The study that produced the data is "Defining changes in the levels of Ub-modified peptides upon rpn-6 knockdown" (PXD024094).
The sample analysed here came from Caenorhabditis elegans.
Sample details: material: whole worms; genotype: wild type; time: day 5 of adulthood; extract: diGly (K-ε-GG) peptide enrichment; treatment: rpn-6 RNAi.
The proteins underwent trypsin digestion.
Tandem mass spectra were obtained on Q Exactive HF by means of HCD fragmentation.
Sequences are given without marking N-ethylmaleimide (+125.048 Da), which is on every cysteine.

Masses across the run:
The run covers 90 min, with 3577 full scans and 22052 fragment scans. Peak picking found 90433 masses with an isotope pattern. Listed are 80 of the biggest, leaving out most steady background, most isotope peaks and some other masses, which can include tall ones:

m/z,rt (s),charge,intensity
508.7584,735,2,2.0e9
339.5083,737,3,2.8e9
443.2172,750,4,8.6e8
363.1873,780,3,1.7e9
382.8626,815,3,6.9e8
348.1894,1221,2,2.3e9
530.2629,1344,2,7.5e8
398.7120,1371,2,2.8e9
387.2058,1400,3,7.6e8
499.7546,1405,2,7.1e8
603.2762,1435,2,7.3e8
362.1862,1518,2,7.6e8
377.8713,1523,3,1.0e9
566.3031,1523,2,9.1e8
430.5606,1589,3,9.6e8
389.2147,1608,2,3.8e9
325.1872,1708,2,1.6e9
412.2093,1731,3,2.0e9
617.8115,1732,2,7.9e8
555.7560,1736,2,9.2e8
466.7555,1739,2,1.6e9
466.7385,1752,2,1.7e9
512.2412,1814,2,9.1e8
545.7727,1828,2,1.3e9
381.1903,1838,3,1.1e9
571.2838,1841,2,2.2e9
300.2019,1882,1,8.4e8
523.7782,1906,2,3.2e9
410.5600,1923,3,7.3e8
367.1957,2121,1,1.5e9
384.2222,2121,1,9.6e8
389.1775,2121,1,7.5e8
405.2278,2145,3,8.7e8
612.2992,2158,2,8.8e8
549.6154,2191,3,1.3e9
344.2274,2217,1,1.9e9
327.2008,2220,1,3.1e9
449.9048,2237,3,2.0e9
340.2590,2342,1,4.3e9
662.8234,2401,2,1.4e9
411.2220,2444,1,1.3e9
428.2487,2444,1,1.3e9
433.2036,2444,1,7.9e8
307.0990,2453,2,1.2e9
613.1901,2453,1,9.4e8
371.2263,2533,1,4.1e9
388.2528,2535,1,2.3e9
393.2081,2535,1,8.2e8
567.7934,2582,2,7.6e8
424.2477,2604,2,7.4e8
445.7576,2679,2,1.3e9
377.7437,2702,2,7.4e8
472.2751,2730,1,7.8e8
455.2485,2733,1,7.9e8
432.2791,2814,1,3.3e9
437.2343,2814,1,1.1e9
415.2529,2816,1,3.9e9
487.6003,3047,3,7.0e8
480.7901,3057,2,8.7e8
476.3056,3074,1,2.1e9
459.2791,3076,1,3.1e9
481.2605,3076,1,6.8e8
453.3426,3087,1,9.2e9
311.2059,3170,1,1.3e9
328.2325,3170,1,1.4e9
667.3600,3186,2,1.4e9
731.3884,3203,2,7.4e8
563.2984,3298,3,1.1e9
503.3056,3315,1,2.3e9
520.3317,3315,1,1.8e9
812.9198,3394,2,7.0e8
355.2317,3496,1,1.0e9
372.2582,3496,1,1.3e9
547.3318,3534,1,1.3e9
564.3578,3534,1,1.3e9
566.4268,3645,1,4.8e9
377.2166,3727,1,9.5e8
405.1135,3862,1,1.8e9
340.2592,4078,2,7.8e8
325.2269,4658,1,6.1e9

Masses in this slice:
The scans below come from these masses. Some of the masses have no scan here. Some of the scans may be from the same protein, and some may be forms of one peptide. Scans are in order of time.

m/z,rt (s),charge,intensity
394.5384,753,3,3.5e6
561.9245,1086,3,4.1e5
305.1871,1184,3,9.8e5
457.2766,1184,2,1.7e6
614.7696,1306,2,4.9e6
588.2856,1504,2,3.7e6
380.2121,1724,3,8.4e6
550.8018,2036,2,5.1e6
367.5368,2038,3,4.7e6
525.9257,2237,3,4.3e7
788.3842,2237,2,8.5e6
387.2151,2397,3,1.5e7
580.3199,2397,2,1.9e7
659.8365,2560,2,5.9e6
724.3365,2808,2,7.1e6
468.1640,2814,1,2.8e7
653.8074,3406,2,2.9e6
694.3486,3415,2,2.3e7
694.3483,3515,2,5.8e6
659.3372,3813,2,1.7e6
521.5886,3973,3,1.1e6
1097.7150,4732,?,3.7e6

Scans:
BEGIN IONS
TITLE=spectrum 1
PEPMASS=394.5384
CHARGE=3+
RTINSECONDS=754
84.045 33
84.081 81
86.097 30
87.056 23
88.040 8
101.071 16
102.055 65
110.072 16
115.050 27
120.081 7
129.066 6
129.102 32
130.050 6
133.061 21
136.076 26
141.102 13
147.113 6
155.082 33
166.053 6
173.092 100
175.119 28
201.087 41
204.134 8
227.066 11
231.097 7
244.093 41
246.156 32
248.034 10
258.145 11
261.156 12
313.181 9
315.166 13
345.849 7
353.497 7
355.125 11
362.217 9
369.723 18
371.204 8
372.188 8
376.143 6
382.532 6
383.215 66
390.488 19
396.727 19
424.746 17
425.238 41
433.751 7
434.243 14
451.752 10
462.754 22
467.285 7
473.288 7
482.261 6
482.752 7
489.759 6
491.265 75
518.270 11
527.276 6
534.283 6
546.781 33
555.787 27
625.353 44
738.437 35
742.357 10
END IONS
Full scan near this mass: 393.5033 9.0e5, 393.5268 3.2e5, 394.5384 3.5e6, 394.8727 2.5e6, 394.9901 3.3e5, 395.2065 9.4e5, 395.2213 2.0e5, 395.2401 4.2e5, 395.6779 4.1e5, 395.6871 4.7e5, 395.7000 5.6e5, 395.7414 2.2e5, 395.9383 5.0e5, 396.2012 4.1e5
Potential peptides:
  AEDQLK[GG]HAR: 99%
Protein: Allophagy receptor allo-1 (allo-1, Q9U389)
Fragment ions: 175.12: y1 | 246.16: y2 | 383.22: y3 | 625.35: y4 | 313.18: y4^2 | 738.44: y5 | 369.72: y5^2 | 433.75: y6^2 | 491.27: y7^2 | 555.79: y8^2 | 201.09: b2 | 425.24: y6-NH3^2 | 482.26: y7-H2O^2 | 482.75: y7-NH3^2 | 546.78: y8-H2O^2 | 173.09: a2 | 244.09: int(DQ) | 84.05: E-H2O immonium | 86.10: L/I immonium | 88.04: D immonium | 101.07: Q immonium | 102.06: E immonium | 110.07: H immonium

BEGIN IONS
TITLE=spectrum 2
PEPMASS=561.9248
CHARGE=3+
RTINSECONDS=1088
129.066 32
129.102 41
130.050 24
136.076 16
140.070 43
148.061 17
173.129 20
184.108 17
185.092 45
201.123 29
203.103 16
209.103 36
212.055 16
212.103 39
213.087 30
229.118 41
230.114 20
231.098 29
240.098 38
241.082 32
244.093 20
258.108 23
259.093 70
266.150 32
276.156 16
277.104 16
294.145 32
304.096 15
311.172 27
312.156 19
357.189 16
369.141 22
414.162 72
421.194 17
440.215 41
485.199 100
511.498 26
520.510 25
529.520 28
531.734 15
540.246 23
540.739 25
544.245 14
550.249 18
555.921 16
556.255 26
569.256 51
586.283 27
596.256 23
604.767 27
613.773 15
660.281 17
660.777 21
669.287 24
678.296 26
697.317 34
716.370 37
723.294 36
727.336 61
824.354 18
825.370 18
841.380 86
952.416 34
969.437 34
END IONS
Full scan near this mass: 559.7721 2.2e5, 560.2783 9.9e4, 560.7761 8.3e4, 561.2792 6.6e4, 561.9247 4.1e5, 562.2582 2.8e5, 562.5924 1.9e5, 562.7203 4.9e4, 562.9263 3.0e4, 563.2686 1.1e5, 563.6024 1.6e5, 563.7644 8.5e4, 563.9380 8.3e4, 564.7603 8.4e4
Potential peptides:
  QTVEEQQNK[GG]AHEE: 99%
Protein: Ulp1 protease family, C-terminal catalytic domain containing protein (CELE_Y94H6A.10, Q75MI6)
Fragment ions: 148.06: y1 | 277.10: y2 | 414.16: y3 | 485.20: y4 | 727.34: y5 | 841.38: y6 | 421.19: y6^2 | 969.44: y7 | 613.77: y9^2 | 678.30: y10^2 | 230.11: b2 | 130.05: y1-H2O | 259.09: y2-H2O | 824.35: y6-NH3 | 952.42: y7-NH3 | 540.25: y8-H2O^2 | 540.74: y8-NH3^2 | 604.77: y9-H2O^2 | 669.29: y10-H2O^2 | 212.10: b2-H2O | 213.09: b2-NH3 | 311.17: b3-H2O | 312.16: b3-NH3 | 440.22: b4-H2O | 569.26: b5-H2O | 697.32: b6-H2O | 825.37: b7-H2O | 555.92: prec-H2O^3 | 173.13: int(TV-CO) | 201.12: int(TV) | 209.10: int(AH) | 229.12: int(VE) | 240.10: int(EQ-H2O) | 258.11: int(EQ) | 357.19: int(NK[GG]) | 556.26: prec-H2O^3 isotope

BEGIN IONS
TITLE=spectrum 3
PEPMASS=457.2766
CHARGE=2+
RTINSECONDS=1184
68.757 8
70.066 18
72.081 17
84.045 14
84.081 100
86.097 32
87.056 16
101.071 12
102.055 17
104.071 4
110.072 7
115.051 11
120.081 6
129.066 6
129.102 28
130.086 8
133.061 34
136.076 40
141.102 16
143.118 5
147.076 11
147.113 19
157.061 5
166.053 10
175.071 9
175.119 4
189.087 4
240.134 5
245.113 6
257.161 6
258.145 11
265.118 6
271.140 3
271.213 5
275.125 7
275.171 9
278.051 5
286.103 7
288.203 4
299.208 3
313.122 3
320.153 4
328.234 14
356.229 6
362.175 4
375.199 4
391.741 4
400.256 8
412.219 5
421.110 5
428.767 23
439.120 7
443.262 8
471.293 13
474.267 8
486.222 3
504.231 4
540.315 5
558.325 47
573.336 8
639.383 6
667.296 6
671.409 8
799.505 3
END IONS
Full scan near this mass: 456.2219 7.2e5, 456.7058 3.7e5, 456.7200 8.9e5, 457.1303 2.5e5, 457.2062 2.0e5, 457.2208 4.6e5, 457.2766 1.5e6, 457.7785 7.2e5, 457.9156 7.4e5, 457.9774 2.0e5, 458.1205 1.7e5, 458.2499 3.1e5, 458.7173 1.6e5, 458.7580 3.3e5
Potential peptides:
  K[GG]ISPVQK: 99%
Protein: Small ribosomal subunit protein uS5 (rps-2, P51403)
Fragment ions: 147.11: y1 | 275.17: y2 | 471.29: y4 | 558.33: y5 | 671.41: y6 | 356.23: b2 | 443.26: b3 | 540.32: b4 | 639.38: b5 | 129.10: y1-H2O | 130.09: y1-NH3 | 257.16: y2-H2O | 258.15: y2-NH3 | 328.23: a2 | 412.22: int(SPVQ) | 70.07: P immonium | 72.08: V immonium | 84.05: Q-NH3 immonium | 84.08: K-NH3 immonium | 86.10: L/I immonium | 101.07: Q immonium

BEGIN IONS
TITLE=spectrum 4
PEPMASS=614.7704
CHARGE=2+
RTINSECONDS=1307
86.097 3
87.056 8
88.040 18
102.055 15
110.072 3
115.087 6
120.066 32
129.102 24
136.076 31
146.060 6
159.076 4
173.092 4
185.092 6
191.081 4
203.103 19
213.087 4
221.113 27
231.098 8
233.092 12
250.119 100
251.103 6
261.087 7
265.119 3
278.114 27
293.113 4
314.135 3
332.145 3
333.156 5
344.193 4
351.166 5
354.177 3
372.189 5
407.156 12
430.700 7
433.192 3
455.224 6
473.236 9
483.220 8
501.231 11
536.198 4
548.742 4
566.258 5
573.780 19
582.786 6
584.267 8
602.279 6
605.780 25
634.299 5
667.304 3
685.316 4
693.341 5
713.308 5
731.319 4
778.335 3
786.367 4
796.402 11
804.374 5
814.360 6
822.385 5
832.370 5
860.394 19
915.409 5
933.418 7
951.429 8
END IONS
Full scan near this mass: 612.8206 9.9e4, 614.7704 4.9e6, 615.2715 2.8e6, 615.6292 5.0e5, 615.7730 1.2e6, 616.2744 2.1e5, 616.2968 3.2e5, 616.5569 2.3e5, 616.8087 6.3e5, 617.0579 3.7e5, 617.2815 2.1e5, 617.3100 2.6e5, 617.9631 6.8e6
Potential peptides:
  NYEEK[GG]TETT: 99%
Protein: Zasp-like motif domain-containing protein (pqn-22, H2KZA3)
Fragment ions: 120.07: y1 | 221.11: y2 | 693.34: y5 | 822.39: y6 | 951.43: y7 | 278.11: b2 | 407.16: b3 | 536.20: b4 | 778.34: b5 | 102.06: y1-H2O | 203.10: y2-H2O | 332.15: y3-H2O | 433.19: y4-H2O | 804.37: y6-H2O | 933.42: y7-H2O | 548.74: y8-H2O^2 | 261.09: b2-NH3 | 87.06: a1 | 250.12: a2 | 213.09: int(TE-H2O) | 231.10: int(TE) | 265.12: int(YE-CO) | 293.11: int(YE) | 344.19: int(K[GG]T) | 354.18: int(EK[GG]-H2O) | 372.19: int(EK[GG]) | 455.22: int(EK[GG]T-H2O) | 473.24: int(EK[GG]T) | 483.22: int(EEK[GG]-H2O) | 501.23: int(EEK[GG]) | 602.28: int(EEK[GG]T) | 136.08: Y immonium

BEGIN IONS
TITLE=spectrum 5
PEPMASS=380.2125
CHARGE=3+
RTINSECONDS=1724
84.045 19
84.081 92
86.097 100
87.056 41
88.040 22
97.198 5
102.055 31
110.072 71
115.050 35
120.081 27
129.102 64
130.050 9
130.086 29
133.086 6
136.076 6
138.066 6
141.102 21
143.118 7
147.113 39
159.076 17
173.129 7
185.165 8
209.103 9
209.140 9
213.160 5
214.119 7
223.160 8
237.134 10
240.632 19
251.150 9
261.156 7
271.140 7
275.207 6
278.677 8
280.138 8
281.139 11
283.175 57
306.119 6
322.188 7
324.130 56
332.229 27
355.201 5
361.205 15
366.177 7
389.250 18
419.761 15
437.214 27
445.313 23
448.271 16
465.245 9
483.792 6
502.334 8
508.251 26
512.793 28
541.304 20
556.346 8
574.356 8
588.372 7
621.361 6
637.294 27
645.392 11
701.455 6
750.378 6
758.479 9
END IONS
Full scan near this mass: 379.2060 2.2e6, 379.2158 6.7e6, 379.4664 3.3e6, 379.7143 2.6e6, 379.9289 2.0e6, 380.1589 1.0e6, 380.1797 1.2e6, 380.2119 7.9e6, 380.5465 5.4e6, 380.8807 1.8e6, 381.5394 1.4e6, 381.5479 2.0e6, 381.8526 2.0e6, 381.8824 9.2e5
Potential peptides:
  DAHLAELK[GG]K: 99%
Protein: Small ribosomal subunit protein uS19 (rps-15, Q9XVP0)
Fragment ions: 147.11: y1 | 389.25: y2 | 502.33: y3 | 324.13: b3 | 437.21: b4 | 508.25: b5 | 637.29: b6 | 750.38: b7 | 129.10: y1-H2O | 130.09: y1-NH3 | 306.12: b3-H2O | 88.04: a1 | 159.08: a2 | 322.19: int(AHL) | 84.05: E-H2O immonium | 84.08: K-NH3 immonium | 86.10: L/I immonium | 102.06: E immonium | 110.07: H immonium

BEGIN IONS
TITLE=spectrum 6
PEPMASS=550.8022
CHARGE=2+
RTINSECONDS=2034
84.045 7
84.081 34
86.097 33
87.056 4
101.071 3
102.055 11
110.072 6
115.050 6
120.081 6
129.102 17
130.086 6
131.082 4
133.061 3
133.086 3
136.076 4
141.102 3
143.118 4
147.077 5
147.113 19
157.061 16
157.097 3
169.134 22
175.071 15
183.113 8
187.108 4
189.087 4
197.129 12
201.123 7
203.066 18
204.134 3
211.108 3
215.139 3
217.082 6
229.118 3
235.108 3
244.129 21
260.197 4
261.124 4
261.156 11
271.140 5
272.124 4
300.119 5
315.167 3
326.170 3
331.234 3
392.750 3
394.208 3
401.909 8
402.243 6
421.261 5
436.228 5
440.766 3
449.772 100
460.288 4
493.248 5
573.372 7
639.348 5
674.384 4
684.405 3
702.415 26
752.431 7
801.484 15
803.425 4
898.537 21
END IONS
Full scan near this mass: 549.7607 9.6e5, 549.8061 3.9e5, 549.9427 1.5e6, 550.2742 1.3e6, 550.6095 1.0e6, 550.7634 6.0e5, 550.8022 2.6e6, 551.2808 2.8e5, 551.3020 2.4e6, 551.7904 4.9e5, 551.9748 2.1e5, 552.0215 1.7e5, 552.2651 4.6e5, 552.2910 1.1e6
Potential peptides:
  SDPVEK[GG]ALK: 98%
Protein: Ulp1 protease family, C-terminal catalytic domain containing protein (CELE_Y94H6A.10, Q75MI6)
Fragment ions: 147.11: y1 | 260.20: y2 | 331.23: y3 | 573.37: y4 | 702.42: y5 | 801.48: y6 | 898.54: y7 | 449.77: y7^2 | 203.07: b2 | 300.12: b3 | 129.10: y1-H2O | 130.09: y1-NH3 | 684.41: y5-H2O | 440.77: y7-H2O^2 | 175.07: a2 | 272.12: a3 | 169.13: int(PV-CO) | 197.13: int(PV) | 201.12: int(VE-CO) | 211.11: int(VE-H2O) | 229.12: int(VE) | 326.17: int(PVE) | 639.35: int(PVEK[GG]A) | 752.43: int(PVEK[GG]AL) | 84.05: E-H2O immonium | 84.08: K-NH3 immonium | 86.10: L/I immonium | 102.06: E immonium

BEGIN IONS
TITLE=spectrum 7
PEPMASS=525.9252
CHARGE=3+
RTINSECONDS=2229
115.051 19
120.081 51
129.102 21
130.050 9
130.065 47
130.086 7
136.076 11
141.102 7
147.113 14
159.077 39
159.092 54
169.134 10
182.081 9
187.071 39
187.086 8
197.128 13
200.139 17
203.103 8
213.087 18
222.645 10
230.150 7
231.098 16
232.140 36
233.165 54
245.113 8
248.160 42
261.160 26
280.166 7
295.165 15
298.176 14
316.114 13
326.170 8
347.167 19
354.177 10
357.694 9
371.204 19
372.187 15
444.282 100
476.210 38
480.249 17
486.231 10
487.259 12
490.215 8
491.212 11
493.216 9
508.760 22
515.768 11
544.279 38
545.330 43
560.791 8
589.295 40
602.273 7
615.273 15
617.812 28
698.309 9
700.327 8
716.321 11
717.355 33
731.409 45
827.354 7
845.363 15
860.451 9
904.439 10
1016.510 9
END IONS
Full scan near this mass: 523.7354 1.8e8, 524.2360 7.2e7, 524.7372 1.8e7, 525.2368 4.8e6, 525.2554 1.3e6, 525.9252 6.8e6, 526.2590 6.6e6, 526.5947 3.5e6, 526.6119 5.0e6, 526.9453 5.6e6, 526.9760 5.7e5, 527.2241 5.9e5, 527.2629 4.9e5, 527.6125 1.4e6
Potential peptides:
  GGEK[GG]ETEWTPVTK: 99%
Protein: Small ribosomal subunit protein uS5 (rps-2, P51403)
Fragment ions: 147.11: y1 | 248.16: y2 | 444.28: y4 | 222.65: y4^2 | 545.33: y5 | 731.41: y6 | 860.45: y7 | 115.05: b2 | 486.23: b4 | 615.27: b5 | 716.32: b6 | 845.36: b7 | 129.10: y1-H2O | 130.09: y1-NH3 | 230.15: y2-H2O | 357.69: y6-NH3^2 | 698.31: b6-H2O | 827.35: b7-H2O | 280.17: int(TPV-H2O) | 298.18: int(TPV) | 159.09: W immonium

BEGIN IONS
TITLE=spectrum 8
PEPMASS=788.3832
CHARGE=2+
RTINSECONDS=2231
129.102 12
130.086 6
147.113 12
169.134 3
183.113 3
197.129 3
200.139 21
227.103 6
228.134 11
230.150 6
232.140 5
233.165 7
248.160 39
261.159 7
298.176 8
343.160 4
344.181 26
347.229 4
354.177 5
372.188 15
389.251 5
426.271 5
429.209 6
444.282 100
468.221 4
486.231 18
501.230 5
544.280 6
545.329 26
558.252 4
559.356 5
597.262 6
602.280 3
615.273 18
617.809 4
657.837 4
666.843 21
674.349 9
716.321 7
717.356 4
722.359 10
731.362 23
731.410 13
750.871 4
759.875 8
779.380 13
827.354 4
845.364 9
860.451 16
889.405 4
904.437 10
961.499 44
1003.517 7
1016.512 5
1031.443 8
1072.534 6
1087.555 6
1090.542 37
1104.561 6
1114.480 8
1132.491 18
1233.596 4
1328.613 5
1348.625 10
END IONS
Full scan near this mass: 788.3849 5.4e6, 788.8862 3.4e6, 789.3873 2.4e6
The same neutral mass as scan 7, in a different charge state and at about the same time. Recurring here: scan 7's b6, b7, y1, y2, y4, y5, y6 and y7.
Potential peptides:
  GGEK[GG]ETEWTPVTK: 99%
Protein: Small ribosomal subunit protein uS5 (rps-2, P51403)
Fragment ions: 147.11: y1 | 248.16: y2 | 347.23: y3 | 444.28: y4 | 545.33: y5 | 731.41: y6 | 860.45: y7 | 961.50: y8 | 1090.54: y9 | 666.84: y10^2 | 731.36: y11^2 | 759.88: y12^2 | 486.23: b4 | 615.27: b5 | 716.32: b6 | 845.36: b7 | 1031.44: b8 | 1132.49: b9 | 1328.61: b11 | 129.10: y1-H2O | 130.09: y1-NH3 | 230.15: y2-H2O | 426.27: y4-H2O | 1072.53: y9-H2O | 657.84: y10-H2O^2 | 722.36: y11-H2O^2 | 750.87: y12-H2O^2 | 468.22: b4-H2O | 597.26: b5-H2O | 827.35: b7-H2O | 1114.48: b9-H2O | 779.38: prec-H2O^2 | 169.13: int(PV-CO) | 197.13: int(PV) | 298.18: int(TPV) | 354.18: int(EK[GG]-H2O) | 372.19: int(EK[GG]) | 429.21: int(GEK[GG]) | 501.23: int(EK[GG]E) | 558.25: int(GEK[GG]E) | 602.28: int(EK[GG]ET)

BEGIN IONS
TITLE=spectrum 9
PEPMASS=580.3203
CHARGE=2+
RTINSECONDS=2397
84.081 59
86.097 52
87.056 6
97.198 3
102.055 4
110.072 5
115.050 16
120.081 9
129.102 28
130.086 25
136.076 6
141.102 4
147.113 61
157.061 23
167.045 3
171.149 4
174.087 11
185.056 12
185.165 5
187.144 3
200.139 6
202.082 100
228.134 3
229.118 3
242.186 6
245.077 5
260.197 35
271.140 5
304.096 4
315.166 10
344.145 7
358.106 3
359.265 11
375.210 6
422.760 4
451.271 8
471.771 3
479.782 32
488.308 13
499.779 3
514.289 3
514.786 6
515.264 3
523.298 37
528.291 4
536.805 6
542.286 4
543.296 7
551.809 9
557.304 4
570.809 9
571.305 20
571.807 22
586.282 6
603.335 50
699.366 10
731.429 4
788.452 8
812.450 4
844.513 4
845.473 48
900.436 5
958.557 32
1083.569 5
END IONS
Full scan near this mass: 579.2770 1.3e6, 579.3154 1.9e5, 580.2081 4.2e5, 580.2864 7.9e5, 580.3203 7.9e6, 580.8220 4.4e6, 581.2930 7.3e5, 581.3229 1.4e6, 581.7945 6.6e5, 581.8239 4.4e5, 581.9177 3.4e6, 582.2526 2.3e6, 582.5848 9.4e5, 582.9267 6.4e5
Potential peptides:
  SNLK[GG]DEVLK: 99%
Protein: Small ribosomal subunit protein uS5 (rps-2, P51403)
Fragment ions: 147.11: y1 | 260.20: y2 | 359.27: y3 | 488.31: y4 | 603.34: y5 | 845.47: y6 | 958.56: y7 | 479.78: y7^2 | 536.81: y8^2 | 202.08: b2 | 315.17: b3 | 557.30: b4 | 900.44: b7 | 129.10: y1-H2O | 130.09: y1-NH3 | 242.19: y2-H2O | 528.29: y8-NH3^2 | 185.06: b2-NH3 | 174.09: a2 | 571.81: prec-NH3^2 | 200.14: int(NL-CO) | 228.13: int(NL) | 229.12: int(EV) | 245.08: int(DE) | 344.15: int(DEV) | 586.28: int(K[GG]DEV) | 84.08: K-NH3 immonium | 86.10: L/I immonium | 87.06: N immonium | 102.06: E immonium

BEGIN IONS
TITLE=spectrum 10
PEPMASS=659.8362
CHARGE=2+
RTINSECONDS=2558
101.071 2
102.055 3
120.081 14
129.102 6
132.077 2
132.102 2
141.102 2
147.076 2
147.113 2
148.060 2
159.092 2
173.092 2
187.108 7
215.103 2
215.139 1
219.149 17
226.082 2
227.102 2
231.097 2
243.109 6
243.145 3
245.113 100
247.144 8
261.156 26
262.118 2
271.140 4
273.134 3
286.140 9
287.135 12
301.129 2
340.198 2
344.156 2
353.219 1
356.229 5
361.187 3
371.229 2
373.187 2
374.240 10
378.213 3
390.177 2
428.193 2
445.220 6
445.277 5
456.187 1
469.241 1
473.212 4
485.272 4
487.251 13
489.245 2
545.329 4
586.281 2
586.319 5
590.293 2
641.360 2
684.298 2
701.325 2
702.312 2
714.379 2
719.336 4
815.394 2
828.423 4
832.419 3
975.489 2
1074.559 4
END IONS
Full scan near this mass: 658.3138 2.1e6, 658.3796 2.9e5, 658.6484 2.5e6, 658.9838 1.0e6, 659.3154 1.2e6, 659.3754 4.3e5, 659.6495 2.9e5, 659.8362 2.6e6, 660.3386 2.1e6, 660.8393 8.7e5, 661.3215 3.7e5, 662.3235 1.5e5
Potential peptides:
  VFNQTEIK[GG]PE: 99%
Protein: Small ribosomal subunit protein uS19 (rps-15, Q9XVP0)
Fragment ions: 148.06: y1 | 245.11: y2 | 487.25: y3 | 247.14: b2 | 361.19: b3 | 489.25: b4 | 590.29: b5 | 719.34: b6 | 832.42: b7 | 1074.56: b8 | 227.10: y2-H2O | 469.24: y3-H2O | 344.16: b3-NH3 | 701.33: b6-H2O | 702.31: b6-NH3 | 815.39: b7-NH3 | 219.15: a2 | 231.10: int(TE) | 243.11: int(NQ) | 262.12: int(FN) | 340.20: int(K[GG]P) | 356.23: int(IK[GG]) | 390.18: int(FNQ) | 485.27: int(EIK[GG]) | 586.32: int(TEIK[GG]) | 101.07: Q immonium | 102.06: E immonium | 120.08: F immonium

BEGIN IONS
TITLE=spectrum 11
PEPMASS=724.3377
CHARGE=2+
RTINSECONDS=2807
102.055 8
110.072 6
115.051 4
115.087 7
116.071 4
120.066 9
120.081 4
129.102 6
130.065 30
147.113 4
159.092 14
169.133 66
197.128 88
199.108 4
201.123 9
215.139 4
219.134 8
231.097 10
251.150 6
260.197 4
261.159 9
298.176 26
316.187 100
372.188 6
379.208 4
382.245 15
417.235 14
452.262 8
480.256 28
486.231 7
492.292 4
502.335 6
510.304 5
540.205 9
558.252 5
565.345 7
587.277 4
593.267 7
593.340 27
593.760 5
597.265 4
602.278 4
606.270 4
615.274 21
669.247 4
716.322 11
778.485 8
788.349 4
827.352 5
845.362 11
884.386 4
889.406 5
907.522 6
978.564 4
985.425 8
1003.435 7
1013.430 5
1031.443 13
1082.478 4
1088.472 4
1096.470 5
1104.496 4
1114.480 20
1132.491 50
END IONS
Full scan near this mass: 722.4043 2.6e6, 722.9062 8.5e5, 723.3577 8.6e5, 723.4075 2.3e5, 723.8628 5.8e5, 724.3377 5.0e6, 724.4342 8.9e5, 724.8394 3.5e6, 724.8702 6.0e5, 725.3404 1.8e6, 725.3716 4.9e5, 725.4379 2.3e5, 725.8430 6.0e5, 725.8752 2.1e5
Relative to scan 8, the neutral mass is about 128.09 Da lighter. The peaks in common include scan 8's b4, b5, b6, b7, b8 and b9. Shifted by that mass: scan 8's y2 to 120.07 (y1 here), y3 to 219.13 (y2 here), y4 to 316.19 (y3 here), y5 to 417.24 (y4 here).
Potential peptides:
  GGEK[GG]ETEWTPVT: 99%
Protein: Small ribosomal subunit protein uS5 (rps-2, P51403)
Fragment ions: 120.07: y1 | 219.13: y2 | 316.19: y3 | 417.24: y4 | 115.05: b2 | 486.23: b4 | 615.27: b5 | 716.32: b6 | 845.36: b7 | 1031.44: b8 | 1132.49: b9 | 102.06: y1-H2O | 201.12: y2-H2O | 298.18: y3-H2O | 597.27: b5-H2O | 827.35: b7-H2O | 1013.43: b8-H2O | 1114.48: b9-H2O | 606.27: b10-H2O^2 | 587.28: a5 | 1104.50: a9 | 169.13: int(PV-CO) | 197.13: int(PV) | 199.11: int(TP) | 231.10: int(ET) | 372.19: int(EK[GG]) | 558.25: int(GEK[GG]E) | 602.28: int(EK[GG]ET) | 159.09: W immonium

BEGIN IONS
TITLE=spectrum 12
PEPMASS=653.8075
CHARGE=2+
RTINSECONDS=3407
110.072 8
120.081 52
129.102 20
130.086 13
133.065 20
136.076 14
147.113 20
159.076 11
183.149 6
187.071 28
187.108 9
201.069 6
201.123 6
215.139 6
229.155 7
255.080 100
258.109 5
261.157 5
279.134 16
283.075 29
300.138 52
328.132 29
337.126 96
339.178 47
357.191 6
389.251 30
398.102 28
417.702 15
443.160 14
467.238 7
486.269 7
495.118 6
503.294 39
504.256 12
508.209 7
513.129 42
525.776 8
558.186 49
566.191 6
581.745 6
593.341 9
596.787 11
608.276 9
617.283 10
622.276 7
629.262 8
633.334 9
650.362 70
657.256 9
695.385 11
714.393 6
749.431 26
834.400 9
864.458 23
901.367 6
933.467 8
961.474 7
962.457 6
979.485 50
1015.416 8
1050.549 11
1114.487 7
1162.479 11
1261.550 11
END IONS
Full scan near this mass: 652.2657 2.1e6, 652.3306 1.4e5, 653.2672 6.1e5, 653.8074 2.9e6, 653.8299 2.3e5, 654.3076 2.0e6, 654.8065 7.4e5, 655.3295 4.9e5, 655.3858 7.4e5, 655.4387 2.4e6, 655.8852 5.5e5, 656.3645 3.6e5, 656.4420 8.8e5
Potential peptides:
  CVDDVFNK[GG]K: 99%
Protein: Zasp-like motif domain-containing protein (pqn-22, H2KZA3)
Fragment ions: 147.11: y1 | 389.25: y2 | 503.29: y3 | 650.36: y4 | 749.43: y5 | 864.46: y6 | 979.49: y7 | 328.13: b2 | 443.16: b3 | 558.19: b4 | 657.26: b5 | 129.10: y1-H2O | 130.09: y1-NH3 | 486.27: y3-NH3 | 633.33: y4-NH3 | 961.47: y7-H2O | 962.46: y7-NH3 | 201.07: a1 | 300.14: a2 | 629.26: a5 | 357.19: int(NK[GG]) | 504.26: int(FNK[GG]) | 120.08: F immonium

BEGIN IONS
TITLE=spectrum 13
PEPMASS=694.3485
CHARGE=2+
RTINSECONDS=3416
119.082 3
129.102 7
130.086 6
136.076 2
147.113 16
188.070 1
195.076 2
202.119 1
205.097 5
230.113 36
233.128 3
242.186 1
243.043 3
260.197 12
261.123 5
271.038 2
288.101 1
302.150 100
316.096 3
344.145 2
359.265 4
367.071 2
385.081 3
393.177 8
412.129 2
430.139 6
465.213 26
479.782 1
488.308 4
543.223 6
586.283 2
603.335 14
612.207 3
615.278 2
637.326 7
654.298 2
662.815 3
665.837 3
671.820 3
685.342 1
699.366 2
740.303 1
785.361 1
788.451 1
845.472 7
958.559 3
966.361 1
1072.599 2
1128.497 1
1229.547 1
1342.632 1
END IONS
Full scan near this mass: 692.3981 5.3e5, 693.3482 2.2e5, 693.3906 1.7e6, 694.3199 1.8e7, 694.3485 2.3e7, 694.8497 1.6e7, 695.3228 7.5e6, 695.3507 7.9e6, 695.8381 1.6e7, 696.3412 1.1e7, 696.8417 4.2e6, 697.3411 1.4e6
Against scan 9, the neutral mass is about 228.06 Da heavier. The peaks in common include that scan's y1, y2, y3, y4, y5, y6, y7 and y7^2. Moved by the same mass: scan 9's b2 to 430.14 (b3 here), b3 to 543.22 (b4 here), b4 to 785.36 (b5 here), b7 to 1128.50 (b8 here).
Potential peptides:
  CSNLK[GG]DEVLK: 99%
Protein: Small ribosomal subunit protein uS5 (rps-2, P51403)
Fragment ions: 147.11: y1 | 260.20: y2 | 359.27: y3 | 488.31: y4 | 603.34: y5 | 845.47: y6 | 958.56: y7 | 479.78: y7^2 | 1072.60: y8 | 316.10: b2 | 430.14: b3 | 543.22: b4 | 785.36: b5 | 1128.50: b8 | 129.10: y1-H2O | 130.09: y1-NH3 | 242.19: y2-H2O | 412.13: b3-H2O | 288.10: a2 | 685.34: prec-H2O^2 | 344.15: int(DEV) | 586.28: int(K[GG]DEV)

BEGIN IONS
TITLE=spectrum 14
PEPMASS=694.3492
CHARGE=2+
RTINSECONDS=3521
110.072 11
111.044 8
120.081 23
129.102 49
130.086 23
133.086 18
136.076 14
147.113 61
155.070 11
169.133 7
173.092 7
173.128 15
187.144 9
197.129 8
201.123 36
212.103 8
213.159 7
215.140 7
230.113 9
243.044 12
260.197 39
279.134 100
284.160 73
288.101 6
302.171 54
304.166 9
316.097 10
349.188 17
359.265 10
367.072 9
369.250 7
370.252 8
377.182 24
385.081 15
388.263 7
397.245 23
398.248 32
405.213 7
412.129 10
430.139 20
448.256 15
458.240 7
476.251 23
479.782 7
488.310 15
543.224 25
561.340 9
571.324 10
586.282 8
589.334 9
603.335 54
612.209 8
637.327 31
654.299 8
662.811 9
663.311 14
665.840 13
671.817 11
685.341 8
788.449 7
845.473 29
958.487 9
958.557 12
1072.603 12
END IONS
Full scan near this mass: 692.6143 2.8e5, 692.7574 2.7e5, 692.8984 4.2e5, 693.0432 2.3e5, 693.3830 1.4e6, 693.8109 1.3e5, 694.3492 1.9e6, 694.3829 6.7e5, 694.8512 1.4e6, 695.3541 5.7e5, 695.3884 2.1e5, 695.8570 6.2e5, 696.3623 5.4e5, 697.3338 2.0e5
The same precursor as scan 13, but 2 min later. Recurring here: that scan's y2, y3, y4, y5, y6, y7, y7^2 and y8.
Potential peptides:
  CSNLK[GG]DEVLK: 99%
Protein: Small ribosomal subunit protein uS5 (rps-2, P51403)
Fragment ions: 147.11: y1 | 260.20: y2 | 359.27: y3 | 488.31: y4 | 603.34: y5 | 302.17: y5^2 | 845.47: y6 | 958.56: y7 | 479.78: y7^2 | 1072.60: y8 | 316.10: b2 | 430.14: b3 | 543.22: b4 | 129.10: y1-H2O | 130.09: y1-NH3 | 412.13: b3-H2O | 288.10: a2 | 685.34: prec-H2O^2 | 586.28: int(K[GG]DEV)

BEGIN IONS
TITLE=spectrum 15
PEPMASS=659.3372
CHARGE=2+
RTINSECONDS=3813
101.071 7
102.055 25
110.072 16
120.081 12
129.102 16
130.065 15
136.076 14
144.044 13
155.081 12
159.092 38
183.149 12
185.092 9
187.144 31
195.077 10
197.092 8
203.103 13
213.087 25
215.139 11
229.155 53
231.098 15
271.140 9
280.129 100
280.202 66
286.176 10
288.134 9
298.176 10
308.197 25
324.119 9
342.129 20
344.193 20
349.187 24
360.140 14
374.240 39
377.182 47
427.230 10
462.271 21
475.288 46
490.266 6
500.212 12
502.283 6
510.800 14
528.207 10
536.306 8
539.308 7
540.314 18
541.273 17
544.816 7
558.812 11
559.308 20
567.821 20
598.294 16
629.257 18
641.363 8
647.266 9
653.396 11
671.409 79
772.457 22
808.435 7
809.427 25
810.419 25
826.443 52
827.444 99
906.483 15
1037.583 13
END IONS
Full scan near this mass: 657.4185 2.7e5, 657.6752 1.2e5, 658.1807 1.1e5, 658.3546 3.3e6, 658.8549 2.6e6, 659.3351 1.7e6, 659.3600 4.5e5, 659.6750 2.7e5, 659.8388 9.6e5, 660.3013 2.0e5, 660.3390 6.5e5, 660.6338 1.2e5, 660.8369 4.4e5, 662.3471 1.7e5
Potential peptides:
  ETEWTPVTK[GG]L: 99%
Protein: Small ribosomal subunit protein uS5 (rps-2, P51403)
Fragment ions: 374.24: y2 | 475.29: y3 | 671.41: y5 | 772.46: y6 | 231.10: b2 | 360.14: b3 | 647.27: b5 | 653.40: y5-H2O | 213.09: b2-H2O | 342.13: b3-H2O | 528.21: b4-H2O | 629.26: b5-H2O | 102.06: a1 | 203.10: a2 | 298.18: int(TPV) | 540.31: int(PVTK[GG]) | 159.09: W immonium

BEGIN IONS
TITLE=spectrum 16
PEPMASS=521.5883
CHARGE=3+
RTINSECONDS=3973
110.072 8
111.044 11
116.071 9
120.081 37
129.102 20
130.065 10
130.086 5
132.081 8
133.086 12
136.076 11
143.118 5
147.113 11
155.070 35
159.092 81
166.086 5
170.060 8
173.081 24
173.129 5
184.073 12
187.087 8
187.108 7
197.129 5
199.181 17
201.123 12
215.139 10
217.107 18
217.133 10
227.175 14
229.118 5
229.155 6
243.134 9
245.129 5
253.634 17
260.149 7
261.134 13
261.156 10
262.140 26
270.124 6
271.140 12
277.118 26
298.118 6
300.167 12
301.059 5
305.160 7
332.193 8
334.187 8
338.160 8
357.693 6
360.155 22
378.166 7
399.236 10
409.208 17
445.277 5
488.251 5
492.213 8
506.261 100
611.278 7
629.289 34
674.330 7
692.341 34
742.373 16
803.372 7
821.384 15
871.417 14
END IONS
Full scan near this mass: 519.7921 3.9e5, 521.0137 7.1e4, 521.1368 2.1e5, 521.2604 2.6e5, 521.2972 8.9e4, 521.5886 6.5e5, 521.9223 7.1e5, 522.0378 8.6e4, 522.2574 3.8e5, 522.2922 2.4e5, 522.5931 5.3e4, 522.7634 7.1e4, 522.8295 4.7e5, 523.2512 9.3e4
Potential peptides:
  GK[GG]VDDIEWPFDK: 99%
Protein: RRM domain-containing protein (sqd-1, Q4W5P0)
Fragment ions: 147.11: y1 | 262.14: y2 | 409.21: y3 | 506.26: y4 | 253.63: y4^2 | 692.34: y5 | 821.38: y6 | 300.17: b2 | 399.24: b3 | 629.29: b5 | 742.37: b6 | 871.42: b7 | 129.10: y1-H2O | 130.09: y1-NH3 | 488.25: y4-H2O | 674.33: y5-H2O | 338.16: y5-NH3^2 | 803.37: y6-H2O | 611.28: b5-H2O | 201.12: int(DI-CO) | 215.14: int(IE-CO) | 217.13: int(PF-CO) | 229.12: int(DI) | 243.13: int(IE) | 245.13: int(PF) | 360.16: int(PFD) | 120.08: F immonium | 159.09: W immonium

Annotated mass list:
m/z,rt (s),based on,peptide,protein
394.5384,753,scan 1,AEDQLK[GG]HAR,allo-1
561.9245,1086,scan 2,QTVEEQQNK[GG]AHEE,"Ulp1 protease family, C-terminal catalytic domain containing protein (Q75MI6)"
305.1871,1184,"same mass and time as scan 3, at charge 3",K[GG]ISPVQK,rps-2
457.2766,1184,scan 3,K[GG]ISPVQK,rps-2
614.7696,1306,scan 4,NYEEK[GG]TETT,pqn-22
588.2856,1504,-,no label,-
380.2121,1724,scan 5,DAHLAELK[GG]K,rps-15
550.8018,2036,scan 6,SDPVEK[GG]ALK,"Ulp1 protease family, C-terminal catalytic domain containing protein (Q75MI6)"
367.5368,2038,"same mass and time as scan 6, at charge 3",SDPVEK[GG]ALK,"Ulp1 protease family, C-terminal catalytic domain containing protein (Q75MI6)"
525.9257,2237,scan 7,GGEK[GG]ETEWTPVTK,rps-2
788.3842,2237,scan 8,GGEK[GG]ETEWTPVTK,rps-2
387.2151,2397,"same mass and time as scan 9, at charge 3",SNLK[GG]DEVLK,rps-2
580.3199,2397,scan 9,SNLK[GG]DEVLK,rps-2
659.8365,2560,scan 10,VFNQTEIK[GG]PE,rps-15
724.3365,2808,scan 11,GGEK[GG]ETEWTPVT,rps-2
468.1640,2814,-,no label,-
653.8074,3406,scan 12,CVDDVFNK[GG]K,pqn-22
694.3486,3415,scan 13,CSNLK[GG]DEVLK,rps-2
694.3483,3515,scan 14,CSNLK[GG]DEVLK,rps-2
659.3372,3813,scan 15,ETEWTPVTK[GG]L,rps-2
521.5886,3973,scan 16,GK[GG]VDDIEWPFDK,sqd-1
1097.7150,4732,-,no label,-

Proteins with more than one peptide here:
- Scans 2 and 6: 2 peptides of Ulp1 protease family, C-terminal catalytic domain containing protein (CELE_Y94H6A.10, Q75MI6). These scans cover residues 84-92 and 138-150 of its 181 residues.
- Scans 3, 7, 8, 9, 11, 13, 14 and 15: 6 peptides of Small ribosomal subunit protein uS5 (rps-2, P51403). These scans cover residues 50-63 and 95-110 of its 272 residues.
- Scans 4 and 12: 2 peptides of Zasp-like motif domain-containing protein (pqn-22, H2KZA3). These scans cover residues 1039-1047 and 1068-1076 of its 1165 residues.
- Scans 5 and 10: 2 peptides of Small ribosomal subunit protein uS19 (rps-15, Q9XVP0). These scans cover residues 6-14 and 107-116 of its 151 residues.